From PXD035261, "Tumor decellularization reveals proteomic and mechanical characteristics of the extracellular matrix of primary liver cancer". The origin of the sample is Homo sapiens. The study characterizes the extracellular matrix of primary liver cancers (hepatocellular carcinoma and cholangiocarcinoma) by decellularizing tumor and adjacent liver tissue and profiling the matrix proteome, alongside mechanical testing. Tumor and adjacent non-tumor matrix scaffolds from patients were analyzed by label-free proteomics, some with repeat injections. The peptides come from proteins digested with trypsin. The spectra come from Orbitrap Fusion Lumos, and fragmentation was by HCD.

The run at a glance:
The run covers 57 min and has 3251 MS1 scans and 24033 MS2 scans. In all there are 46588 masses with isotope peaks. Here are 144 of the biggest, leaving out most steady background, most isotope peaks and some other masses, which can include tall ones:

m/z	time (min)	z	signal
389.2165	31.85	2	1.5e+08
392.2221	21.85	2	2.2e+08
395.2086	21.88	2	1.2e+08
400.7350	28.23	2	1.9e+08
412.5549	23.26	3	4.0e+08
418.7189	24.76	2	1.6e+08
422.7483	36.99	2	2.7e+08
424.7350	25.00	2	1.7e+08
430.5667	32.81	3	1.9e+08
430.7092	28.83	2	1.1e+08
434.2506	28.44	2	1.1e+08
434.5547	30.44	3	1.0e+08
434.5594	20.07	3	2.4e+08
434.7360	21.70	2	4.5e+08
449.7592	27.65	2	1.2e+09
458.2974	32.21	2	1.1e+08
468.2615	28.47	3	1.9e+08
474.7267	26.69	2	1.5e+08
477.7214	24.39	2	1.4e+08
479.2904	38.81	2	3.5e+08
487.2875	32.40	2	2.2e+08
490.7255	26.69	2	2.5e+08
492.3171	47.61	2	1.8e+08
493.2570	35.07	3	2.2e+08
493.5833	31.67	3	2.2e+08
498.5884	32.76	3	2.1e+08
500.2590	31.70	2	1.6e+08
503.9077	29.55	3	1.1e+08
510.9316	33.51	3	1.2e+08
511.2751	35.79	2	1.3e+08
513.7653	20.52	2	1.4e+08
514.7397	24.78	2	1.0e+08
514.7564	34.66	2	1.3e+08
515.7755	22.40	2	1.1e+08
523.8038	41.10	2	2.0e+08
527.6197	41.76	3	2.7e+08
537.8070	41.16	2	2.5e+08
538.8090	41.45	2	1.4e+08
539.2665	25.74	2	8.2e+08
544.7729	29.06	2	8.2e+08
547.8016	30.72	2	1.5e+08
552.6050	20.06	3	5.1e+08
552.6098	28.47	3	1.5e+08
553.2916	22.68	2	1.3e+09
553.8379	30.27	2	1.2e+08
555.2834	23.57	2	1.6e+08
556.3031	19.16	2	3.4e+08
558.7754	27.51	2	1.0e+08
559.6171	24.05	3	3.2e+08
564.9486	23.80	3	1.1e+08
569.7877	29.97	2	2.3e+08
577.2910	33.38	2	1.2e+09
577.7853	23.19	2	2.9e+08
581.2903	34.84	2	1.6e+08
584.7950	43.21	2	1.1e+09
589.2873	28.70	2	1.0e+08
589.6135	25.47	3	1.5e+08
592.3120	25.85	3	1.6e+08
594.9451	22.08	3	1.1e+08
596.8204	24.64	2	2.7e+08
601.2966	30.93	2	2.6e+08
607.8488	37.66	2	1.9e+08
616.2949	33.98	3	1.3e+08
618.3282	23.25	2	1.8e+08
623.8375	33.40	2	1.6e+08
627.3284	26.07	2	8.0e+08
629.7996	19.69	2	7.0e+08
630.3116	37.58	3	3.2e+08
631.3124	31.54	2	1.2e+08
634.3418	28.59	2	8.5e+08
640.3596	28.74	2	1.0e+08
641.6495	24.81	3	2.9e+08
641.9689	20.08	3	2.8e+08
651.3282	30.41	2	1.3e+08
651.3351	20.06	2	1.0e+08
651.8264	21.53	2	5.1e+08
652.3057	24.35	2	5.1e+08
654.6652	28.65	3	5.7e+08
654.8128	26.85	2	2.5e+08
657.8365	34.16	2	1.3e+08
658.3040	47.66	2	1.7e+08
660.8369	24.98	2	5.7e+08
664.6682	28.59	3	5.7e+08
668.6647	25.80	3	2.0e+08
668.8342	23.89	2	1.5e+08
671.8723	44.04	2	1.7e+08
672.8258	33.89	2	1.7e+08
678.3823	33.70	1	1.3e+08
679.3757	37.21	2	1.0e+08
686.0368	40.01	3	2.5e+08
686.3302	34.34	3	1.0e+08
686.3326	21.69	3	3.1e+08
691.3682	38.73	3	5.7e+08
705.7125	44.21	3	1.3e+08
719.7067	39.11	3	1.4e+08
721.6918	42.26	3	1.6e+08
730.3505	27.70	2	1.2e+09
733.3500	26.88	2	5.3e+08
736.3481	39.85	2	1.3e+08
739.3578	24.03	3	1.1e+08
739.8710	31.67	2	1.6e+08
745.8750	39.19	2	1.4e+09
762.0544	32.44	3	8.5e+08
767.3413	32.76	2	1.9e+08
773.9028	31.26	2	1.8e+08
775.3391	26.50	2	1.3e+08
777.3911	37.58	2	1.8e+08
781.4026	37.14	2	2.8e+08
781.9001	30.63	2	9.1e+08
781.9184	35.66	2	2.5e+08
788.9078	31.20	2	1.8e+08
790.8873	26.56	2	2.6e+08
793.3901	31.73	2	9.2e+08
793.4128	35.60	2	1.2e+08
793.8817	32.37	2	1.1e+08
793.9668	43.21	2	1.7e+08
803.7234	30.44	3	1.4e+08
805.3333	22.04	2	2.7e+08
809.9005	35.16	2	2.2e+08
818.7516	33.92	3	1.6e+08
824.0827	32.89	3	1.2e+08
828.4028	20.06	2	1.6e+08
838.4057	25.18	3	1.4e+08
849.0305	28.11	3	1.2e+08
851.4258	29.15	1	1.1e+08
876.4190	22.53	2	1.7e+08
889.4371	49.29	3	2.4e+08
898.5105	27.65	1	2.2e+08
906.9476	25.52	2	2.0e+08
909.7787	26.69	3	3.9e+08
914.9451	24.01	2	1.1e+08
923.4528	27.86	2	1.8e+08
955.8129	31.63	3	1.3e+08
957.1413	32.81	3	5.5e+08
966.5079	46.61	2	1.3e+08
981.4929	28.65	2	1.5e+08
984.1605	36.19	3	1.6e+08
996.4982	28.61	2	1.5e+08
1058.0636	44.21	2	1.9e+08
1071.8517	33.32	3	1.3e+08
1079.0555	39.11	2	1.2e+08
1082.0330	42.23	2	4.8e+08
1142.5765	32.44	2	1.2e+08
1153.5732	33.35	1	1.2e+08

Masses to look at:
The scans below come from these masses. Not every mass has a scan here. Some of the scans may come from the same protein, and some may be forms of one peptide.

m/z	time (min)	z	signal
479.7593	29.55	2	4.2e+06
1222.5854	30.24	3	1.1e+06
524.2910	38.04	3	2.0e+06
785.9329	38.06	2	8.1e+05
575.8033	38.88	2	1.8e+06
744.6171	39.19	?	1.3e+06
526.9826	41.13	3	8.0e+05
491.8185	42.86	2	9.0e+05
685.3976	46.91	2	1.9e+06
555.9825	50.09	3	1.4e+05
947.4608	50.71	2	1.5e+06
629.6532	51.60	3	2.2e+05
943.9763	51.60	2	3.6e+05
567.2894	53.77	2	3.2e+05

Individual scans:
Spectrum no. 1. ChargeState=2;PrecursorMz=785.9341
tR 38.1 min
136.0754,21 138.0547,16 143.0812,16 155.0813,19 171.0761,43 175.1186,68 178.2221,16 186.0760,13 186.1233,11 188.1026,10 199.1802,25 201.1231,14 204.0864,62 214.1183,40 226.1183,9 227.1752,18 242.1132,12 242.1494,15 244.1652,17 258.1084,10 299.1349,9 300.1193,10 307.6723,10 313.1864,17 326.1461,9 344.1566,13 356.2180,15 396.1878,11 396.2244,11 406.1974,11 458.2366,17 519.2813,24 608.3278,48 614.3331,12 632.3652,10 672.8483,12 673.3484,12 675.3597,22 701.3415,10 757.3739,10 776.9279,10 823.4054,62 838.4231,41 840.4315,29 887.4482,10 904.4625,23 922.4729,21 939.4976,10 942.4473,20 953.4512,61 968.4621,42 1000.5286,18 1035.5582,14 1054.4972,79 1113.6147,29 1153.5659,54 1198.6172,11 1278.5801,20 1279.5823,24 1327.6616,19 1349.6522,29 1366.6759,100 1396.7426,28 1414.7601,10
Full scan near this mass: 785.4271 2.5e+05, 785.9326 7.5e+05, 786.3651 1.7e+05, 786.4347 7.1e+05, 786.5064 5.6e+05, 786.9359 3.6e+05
Fragment assignments: y1 +R 175.12, y4 +GPE 458.24, y5 +R 614.33, y7 +PE 840.43, y8 +V 939.50, y10²⁺ +YL 608.33, y11²⁺ +E 672.85, b2 +II 227.18, b3 +E 356.22, b4 +Y 519.28, b5 +L 632.37, b12 1396.74, y7-NH3 823.41, y8-NH3 922.47, y9-NH3 1035.56, y10-NH3 1198.62, y11-NH3 1327.66, a2 199.18, precursor-H2O²⁺ 776.93, int(IEY) 406.20, immonium Y 136.08, y11²⁺ isotope 673.35
Candidates:
1. IIEYLVPERGPER, 0.99
From: Formimidoyltransferase-cyclodeaminase (FTCD, O95954)

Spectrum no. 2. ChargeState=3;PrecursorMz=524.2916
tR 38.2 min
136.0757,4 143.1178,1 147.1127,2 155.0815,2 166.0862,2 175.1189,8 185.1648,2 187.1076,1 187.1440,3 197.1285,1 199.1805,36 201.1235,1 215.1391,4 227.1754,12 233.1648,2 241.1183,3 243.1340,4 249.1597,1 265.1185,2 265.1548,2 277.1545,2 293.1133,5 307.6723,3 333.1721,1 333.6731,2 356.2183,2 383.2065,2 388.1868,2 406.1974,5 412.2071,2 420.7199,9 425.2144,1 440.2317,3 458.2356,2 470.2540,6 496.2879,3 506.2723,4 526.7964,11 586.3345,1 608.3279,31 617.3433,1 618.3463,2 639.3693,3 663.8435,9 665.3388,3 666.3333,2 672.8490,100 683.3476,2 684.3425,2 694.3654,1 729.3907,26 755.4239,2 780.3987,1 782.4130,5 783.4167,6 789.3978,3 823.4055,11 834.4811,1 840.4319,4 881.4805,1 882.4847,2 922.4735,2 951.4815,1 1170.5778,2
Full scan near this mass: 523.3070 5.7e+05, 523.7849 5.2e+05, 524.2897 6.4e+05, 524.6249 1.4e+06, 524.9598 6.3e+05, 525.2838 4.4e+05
Same neutral mass as scan 1, in a different charge state and at about the same time. Recurring here: scan 1's b2, b3, y1, y4, y7, y10²⁺ and y11²⁺.
Fragment assignments: y1 +R 175.12, y4 +GPE 458.24, y5²⁺ +R 307.67, y7 +PE 840.43, y7²⁺ 420.72, y8²⁺ +V 470.25, y9²⁺ +L 526.80, y10²⁺ +Y 608.33, y11²⁺ +E 672.85, y12²⁺ +I 729.39, b2 +II 227.18, b3 +E 356.22, y3-H2O 383.21, y7-NH3 823.41, y7-NH3²⁺ 412.21, y8-NH3 922.47, y11-H2O²⁺ 663.84, a2 199.18, int(GP) 155.08, int(VP) 197.13, int(IE-CO) 215.14, int(IE) 243.13, int(YL-CO) 249.16, int(EY-CO) 265.12, int(YL) 277.15, int(EY) 293.11, int(IEY-H2O) 388.19, int(IEY) 406.20, immonium Y 136.08
Candidates:
1. IIEYLVPERGPER, 0.99
From: Formimidoyltransferase-cyclodeaminase (FTCD, O95954)

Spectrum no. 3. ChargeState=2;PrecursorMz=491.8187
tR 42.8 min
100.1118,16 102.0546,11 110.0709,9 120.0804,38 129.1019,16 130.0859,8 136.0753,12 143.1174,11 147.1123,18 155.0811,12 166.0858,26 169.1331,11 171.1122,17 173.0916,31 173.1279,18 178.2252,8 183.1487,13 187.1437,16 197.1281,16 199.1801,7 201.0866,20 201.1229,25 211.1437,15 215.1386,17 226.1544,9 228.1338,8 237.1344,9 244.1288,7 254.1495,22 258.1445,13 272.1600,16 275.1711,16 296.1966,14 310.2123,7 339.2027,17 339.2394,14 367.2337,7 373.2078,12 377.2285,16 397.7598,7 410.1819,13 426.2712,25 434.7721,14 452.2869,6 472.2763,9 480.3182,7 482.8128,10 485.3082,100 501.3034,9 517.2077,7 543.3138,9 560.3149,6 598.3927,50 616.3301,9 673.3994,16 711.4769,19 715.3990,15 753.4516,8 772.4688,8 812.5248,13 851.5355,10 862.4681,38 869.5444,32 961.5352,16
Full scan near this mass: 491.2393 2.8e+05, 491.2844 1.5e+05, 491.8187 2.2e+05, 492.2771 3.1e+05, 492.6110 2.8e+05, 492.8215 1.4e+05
Fragment assignments: y1 +K 147.11, y2 +Q 275.17, y4 +PL 485.31, y5 +L 598.39, y6 +L 711.48, y7 +T 812.52, y8 +G 869.54, b2 +LG 171.11, b3 +T 272.16, y1-H2O 129.10, y1-NH3 130.09, y2-NH3 258.14, y7-H2O²⁺ 397.76, y8-H2O 851.54, y8-H2O²⁺ 426.27, b3-H2O 254.15, b4-H2O 367.23, b5-H2O 480.32, a2 143.12, precursor-H2O²⁺ 482.81, int(PLQ) 339.20, int(LPLQ) 452.29
Candidates:
1. LGTLLPLQK, 0.99
From: Leukocyte cell-derived chemotaxin-2 (LECT2, O14960)

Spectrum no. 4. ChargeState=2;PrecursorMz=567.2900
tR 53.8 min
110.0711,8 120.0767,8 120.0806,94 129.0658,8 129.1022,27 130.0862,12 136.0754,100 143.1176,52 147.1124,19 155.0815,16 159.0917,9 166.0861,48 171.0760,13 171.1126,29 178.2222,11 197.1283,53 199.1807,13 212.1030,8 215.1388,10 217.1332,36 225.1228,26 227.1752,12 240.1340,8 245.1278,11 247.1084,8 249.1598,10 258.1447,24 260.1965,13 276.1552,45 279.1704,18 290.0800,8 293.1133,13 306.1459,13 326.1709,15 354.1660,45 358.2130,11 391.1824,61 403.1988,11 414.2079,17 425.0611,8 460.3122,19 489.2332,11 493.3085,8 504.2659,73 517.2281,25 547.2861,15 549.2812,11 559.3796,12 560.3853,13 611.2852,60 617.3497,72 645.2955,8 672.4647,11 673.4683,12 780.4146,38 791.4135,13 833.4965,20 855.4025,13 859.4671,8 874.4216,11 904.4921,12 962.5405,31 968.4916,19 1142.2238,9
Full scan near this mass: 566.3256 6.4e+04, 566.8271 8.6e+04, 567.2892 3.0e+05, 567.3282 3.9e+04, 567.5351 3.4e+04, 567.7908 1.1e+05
Fragment assignments: y1 +K 147.11, y2 +E 276.16, y3 +D 391.18, y4 +I 504.27, y5 +L 617.35, y6 +Y 780.41, b2 +[Gln->pyro-Glu]-QL 225.12, b3 +E 354.17, b4 +Y 517.23, y1-H2O 129.10, y1-NH3 130.09, y2-H2O 258.14, a2 197.13, a3 326.17, a4 489.23, int(LI-CO) 199.18, int(LI) 227.18, int(EY) 293.11, immonium Y 136.08
Candidates:
1. [Gln->pyro-Glu]-QLEYLIDEK, 0.99
From: Tyrosine aminotransferase (TAT, P17735)

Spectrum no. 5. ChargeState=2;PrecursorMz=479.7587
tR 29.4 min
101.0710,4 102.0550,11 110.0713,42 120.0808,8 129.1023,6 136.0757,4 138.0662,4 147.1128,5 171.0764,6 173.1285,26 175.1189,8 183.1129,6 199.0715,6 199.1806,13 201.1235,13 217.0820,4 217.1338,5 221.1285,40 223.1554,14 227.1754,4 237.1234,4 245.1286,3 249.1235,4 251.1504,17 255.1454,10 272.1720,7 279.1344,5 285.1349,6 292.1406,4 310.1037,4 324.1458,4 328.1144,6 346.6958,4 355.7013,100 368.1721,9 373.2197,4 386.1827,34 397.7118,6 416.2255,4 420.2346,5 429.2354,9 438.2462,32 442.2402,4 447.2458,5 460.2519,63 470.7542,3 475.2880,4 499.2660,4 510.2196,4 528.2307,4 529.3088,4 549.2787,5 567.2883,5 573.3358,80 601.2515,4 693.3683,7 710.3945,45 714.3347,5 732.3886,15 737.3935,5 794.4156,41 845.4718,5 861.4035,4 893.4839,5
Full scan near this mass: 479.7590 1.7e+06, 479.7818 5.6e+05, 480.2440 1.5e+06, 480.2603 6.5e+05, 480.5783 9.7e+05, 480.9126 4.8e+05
Fragment assignments: y1 +R 175.12, y2 +P 272.17, y3 +T 373.22, y4 +S 460.25, y5 +L 573.34, b3 +QWA 386.18, b4 +L 499.27, y2-NH3 255.15, y4-H2O 442.24, b3-H2O 368.17, a1 101.07, precursor-H2O²⁺ 470.75
Candidates:
1. QWALSTPR, 0.99
From: Dynein axonemal heavy chain 1 (DNAH1, Q9P2D7)

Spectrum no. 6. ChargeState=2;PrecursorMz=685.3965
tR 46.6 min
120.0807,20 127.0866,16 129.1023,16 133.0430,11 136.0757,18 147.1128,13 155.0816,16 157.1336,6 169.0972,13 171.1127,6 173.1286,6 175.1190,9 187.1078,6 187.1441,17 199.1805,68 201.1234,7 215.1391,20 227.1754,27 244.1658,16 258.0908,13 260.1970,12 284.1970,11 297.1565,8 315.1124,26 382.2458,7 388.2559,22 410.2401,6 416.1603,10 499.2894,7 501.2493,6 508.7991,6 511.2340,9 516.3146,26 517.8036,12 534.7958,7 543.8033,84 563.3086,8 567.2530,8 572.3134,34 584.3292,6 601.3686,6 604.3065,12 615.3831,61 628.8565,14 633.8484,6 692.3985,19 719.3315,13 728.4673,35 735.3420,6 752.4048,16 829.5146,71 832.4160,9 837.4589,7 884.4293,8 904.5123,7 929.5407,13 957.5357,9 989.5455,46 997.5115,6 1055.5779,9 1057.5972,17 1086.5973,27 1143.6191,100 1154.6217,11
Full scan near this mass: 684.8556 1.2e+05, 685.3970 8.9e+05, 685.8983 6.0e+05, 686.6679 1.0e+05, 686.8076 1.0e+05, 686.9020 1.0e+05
Fragment assignments: y1 +K 147.11, y2 +L 260.20, y4 +GA 388.26, y5 +Q 516.31, y6 +V 615.38, y7 +I 728.47, y8 +T 829.51, y9 +C[Carbamidomethyl] 989.55, y10 +P 1086.60, y10²⁺ 543.80, y11 +G 1143.62, y11²⁺ 572.31, y12²⁺ +L 628.86, b2 +IL 227.18, b3 +G 284.20, y1-H2O 129.10, y5-NH3 499.29, y10-H2O²⁺ 534.80, y11-H2O²⁺ 563.31, a2 199.18, int(GP-CO) 127.09, int(GP) 155.08, int(LG) 171.11, int(TI-CO) 187.14, int(TI) 215.14, int(PC[Carbamidomethyl]) 258.09, int(GPC[Carbamidomethyl]) 315.11, int(GPC[Carbamidomethyl]T) 416.16, immonium C(cam) 133.04
Candidates:
1. ILGPC[Carbamidomethyl]TIVQGALK, 0.99
From: Tyrosine aminotransferase (TAT, P17735)

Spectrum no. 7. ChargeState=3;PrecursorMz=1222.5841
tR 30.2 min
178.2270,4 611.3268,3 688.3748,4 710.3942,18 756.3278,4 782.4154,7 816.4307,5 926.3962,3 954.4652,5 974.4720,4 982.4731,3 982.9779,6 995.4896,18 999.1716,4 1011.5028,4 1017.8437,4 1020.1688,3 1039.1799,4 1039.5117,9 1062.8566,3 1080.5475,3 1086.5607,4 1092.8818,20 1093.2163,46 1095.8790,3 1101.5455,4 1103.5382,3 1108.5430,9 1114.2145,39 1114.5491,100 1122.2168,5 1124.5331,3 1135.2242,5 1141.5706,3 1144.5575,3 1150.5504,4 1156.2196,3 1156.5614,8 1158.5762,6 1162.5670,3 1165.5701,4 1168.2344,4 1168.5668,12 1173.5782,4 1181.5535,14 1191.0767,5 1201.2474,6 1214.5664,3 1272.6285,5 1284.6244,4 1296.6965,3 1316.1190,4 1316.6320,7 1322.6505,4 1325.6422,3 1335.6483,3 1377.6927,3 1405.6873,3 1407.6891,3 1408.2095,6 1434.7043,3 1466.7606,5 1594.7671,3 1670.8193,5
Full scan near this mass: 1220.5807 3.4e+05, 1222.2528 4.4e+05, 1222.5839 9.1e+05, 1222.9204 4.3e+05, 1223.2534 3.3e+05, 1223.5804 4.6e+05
Fragment assignments: -
Candidates: unassigned

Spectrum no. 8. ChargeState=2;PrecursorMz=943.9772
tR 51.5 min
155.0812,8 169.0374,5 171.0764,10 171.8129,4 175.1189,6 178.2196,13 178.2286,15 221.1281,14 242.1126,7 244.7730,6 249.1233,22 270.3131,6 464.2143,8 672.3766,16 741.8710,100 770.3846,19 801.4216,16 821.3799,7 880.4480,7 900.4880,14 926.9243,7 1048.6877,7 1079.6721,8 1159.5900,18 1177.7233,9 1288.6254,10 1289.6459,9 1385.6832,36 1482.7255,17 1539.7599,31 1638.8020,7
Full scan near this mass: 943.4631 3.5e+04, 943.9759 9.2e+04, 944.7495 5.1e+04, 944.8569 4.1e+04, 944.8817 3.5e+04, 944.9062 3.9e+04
Fragment assignments: y1 +R 175.12, y7 672.38, y8 +E 801.42, y9 +V 900.49, y11 +C[Carbamidomethyl]V 1159.59, y12 +E 1288.63, y13 +P 1385.68, y14 +P 1482.73, y14²⁺ 741.87, y15 +G 1539.76, y15²⁺ 770.38, b2 +TF 249.12, a2 221.13, int(GP) 155.08
Candidates:
1. TFVGPPEC[Carbamidomethyl]VVEGALNAAR, 0.99
From: Formimidoyltransferase-cyclodeaminase (FTCD, O95954)

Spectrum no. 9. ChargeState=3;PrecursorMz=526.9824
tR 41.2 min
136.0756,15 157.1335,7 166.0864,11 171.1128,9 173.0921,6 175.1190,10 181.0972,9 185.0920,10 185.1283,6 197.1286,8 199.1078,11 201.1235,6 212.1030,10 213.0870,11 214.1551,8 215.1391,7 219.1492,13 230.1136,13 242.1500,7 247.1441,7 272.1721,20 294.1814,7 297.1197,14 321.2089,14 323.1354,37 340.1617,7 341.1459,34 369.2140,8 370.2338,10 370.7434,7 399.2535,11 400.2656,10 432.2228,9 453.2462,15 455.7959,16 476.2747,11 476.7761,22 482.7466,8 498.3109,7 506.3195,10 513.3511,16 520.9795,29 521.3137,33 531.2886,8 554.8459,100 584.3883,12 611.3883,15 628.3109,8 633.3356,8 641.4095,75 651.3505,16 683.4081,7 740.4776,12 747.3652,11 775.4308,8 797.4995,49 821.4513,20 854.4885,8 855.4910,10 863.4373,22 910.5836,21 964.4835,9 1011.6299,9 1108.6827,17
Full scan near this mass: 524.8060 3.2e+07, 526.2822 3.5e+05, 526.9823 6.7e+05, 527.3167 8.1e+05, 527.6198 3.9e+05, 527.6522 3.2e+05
Fragment assignments: y1 +R 175.12, y2 +P 272.17, y3 +K 400.27, y4 +L 513.35, y5 +A 584.39, y6 +G 641.41, y6²⁺ 321.21, y7 +V 740.48, y7²⁺ 370.74, y8 +G 797.50, y8²⁺ 399.25, y9 +L 910.58, y9²⁺ 455.80, y10 +T 1011.63, y10²⁺ 506.32, y11 +P 1108.68, y11²⁺ 554.85, y12²⁺ +L 611.39, b2 +QT 230.11, b2-H2O 212.10, b2-NH3 213.09, b3-H2O 340.16, b3-NH3 341.15, b4-H2O 453.25, b6-H2O 651.35, b8-H2O 821.45, precursor-H2O³⁺ 520.98, int(AL-CO) 157.13, int(LG) 171.11, int(PT-H2O) 181.10, int(AL) 185.13, int(TL-H2O) 197.13, int(PT) 199.11, int(QL-CO) 214.16, int(TL) 215.14, int(QL) 242.15, int(PTLG) 369.21, precursor-H2O³⁺ isotope 521.31
Candidates:
1. QTQLPTLGVGALKPR, 0.99
From: Protein transport protein Sec24A (SEC24A, O95486)

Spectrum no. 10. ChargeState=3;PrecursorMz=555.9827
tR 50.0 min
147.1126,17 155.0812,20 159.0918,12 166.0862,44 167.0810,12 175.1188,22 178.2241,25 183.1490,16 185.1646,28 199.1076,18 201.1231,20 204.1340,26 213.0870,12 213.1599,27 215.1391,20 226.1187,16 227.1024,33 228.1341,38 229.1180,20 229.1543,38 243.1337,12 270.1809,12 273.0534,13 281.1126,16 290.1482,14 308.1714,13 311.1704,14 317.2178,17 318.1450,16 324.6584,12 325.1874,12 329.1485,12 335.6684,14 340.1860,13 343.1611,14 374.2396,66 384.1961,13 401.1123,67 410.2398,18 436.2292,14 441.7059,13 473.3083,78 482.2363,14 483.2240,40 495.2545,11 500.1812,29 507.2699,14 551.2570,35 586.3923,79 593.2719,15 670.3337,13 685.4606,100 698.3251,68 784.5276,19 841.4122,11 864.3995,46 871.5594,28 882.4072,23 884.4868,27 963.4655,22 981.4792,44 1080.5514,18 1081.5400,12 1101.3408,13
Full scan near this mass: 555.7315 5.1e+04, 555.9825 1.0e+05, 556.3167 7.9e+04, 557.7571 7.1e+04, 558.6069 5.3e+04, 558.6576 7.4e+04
Fragment assignments: y1 +K 147.11, y2 +G 204.13, y3 +L 317.22, y4 +G 374.24, y5 +V 473.31, y6 +L 586.39, y7 +V 685.46, y8 +V 784.53, y9 +S 871.56, b3 +GLH 308.17, b4 +Q 436.23, b5 +D 551.26, b6 +F 698.33, b8 +PS 882.41, b8²⁺ 441.71, b9 +V 981.48, b10 +V 1080.55, b8-H2O 864.40, b9-H2O 963.47, b9-H2O²⁺ 482.24, a6 670.33, int(VL-CO) 185.16, int(VL) 213.16, int(GLG) 228.13, int(LVG) 270.18
Candidates:
1. GLHQDFPSVVLVGLGK, 0.99
From: Cytosol aminopeptidase (LAP3, P28838)

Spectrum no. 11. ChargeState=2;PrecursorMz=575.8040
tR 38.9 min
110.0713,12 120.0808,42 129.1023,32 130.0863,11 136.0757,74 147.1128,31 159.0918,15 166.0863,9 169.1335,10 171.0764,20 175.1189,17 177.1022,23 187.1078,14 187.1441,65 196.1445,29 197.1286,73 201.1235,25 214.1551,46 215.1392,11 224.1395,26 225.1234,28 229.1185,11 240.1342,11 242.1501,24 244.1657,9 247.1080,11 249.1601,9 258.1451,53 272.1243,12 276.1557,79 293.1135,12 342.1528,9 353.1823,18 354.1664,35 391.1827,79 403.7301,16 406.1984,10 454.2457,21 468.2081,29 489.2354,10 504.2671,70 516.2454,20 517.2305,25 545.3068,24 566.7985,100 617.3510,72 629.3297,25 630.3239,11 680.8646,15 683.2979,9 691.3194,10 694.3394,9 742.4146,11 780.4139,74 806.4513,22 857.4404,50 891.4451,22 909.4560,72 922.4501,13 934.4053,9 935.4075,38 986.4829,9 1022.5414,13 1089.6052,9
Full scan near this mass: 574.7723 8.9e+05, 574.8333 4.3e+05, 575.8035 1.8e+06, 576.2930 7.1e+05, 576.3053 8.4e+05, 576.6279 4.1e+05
Relative to scan 4, the neutral mass is about 17.03 Da heavier. The peaks in common include that scan's y1, y2, y3, y4, y5 and y6. Shifted by that mass: that scan's b2 to 242.15.
Fragment assignments: y1 +K 147.11, y2 +E 276.16, y3 +D 391.18, y4 +I 504.27, y5 +L 617.35, y6 +Y 780.41, y7 +E 909.46, y8 +L 1022.54, b2 +QL 242.15, y1-H2O 129.10, y1-NH3 130.09, y2-H2O 258.15, y7-H2O 891.45, b2-H2O 224.14, b2-NH3 225.12, b3-H2O 353.18, b3-NH3 354.17, b4-H2O 516.25, b4-NH3 517.23, b5-H2O 629.33, b6-H2O 742.41, b7-H2O 857.44, b8-H2O 986.48, a2 214.16, precursor-H2O²⁺ 566.80, int(ID-CO) 201.12, int(ID) 229.12, int(EY) 293.11, int(LEY) 406.20, immonium Y 136.08
Candidates:
1. QLEYLIDEK, 0.99
From: Tyrosine aminotransferase (TAT, P17735)

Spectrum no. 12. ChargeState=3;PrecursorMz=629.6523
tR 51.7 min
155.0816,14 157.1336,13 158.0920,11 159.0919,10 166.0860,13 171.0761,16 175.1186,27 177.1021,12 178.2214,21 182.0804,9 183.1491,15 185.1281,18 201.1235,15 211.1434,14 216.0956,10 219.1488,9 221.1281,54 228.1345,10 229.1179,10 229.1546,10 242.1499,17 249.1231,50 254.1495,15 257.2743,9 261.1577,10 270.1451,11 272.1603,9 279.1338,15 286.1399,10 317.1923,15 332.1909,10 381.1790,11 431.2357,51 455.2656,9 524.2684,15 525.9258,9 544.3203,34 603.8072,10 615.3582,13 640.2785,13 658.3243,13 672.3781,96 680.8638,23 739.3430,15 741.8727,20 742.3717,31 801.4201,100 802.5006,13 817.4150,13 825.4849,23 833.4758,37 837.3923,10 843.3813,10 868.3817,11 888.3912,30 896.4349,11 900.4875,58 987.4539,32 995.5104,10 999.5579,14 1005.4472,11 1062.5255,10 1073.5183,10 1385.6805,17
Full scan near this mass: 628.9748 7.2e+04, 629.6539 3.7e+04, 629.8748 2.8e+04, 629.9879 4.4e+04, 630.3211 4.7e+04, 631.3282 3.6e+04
Same neutral mass as scan 8, at another charge and at about the same time. Shared peaks include scan 8's b2, y1, y7, y8, y9, y13 and y14²⁺.
Fragment assignments: y1 +R 175.12, y3 +AA 317.19, y4 +N 431.24, y5 +L 544.32, y6 +A 615.36, y7 +G 672.38, y8 +E 801.42, y9 +V 900.49, y10 +V 999.56, y13 +PEC[Carbamidomethyl] 1385.68, y14²⁺ +P 741.87, b2 +TF 249.12, b8 888.39, b9 +V 987.45, y1-NH3 158.09, a2 221.13, int(GP) 155.08, int(AL-CO) 157.13, int(AL) 185.13, int(VE-CO) 201.12, int(LN) 228.13, int(VE) 229.12, int(GAL) 242.15, int(VGP) 254.15, int(VEG) 286.14, int(GPPE) 381.18, y14²⁺ isotope 742.37
Candidates:
1. TFVGPPEC[Carbamidomethyl]VVEGALNAAR, 0.99
From: Formimidoyltransferase-cyclodeaminase (FTCD, O95954)

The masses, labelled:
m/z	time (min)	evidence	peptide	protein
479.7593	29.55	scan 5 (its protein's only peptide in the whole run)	QWALSTPR	DNAH1 (rests on one peptide)
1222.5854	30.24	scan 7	unknown	-
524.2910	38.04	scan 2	IIEYLVPERGPER	FTCD
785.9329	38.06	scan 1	IIEYLVPERGPER	FTCD
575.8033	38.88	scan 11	QLEYLIDEK	TAT
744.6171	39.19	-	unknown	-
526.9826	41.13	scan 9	QTQLPTLGVGALKPR	SEC24A
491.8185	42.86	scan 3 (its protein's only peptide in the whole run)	LGTLLPLQK	LECT2 (rests on one peptide)
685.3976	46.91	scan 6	ILGPC[Carbamidomethyl]TIVQGALK	TAT
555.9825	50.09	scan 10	GLHQDFPSVVLVGLGK	LAP3
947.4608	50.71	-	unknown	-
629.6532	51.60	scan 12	TFVGPPEC[Carbamidomethyl]VVEGALNAAR	FTCD
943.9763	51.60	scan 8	TFVGPPEC[Carbamidomethyl]VVEGALNAAR	FTCD
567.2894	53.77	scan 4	[Gln->pyro-Glu]-QLEYLIDEK	TAT

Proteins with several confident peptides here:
- Scans 1, 2, 8 and 12: 2 peptides of Formimidoyltransferase-cyclodeaminase (FTCD, O95954). These scans cover residues 50-67 and 321-333 of its 541 residues.
- Scans 4, 6 and 11: 2 peptides of Tyrosine aminotransferase (TAT, P17735). These scans cover residues 200-208 and 316-328 of its 454 residues.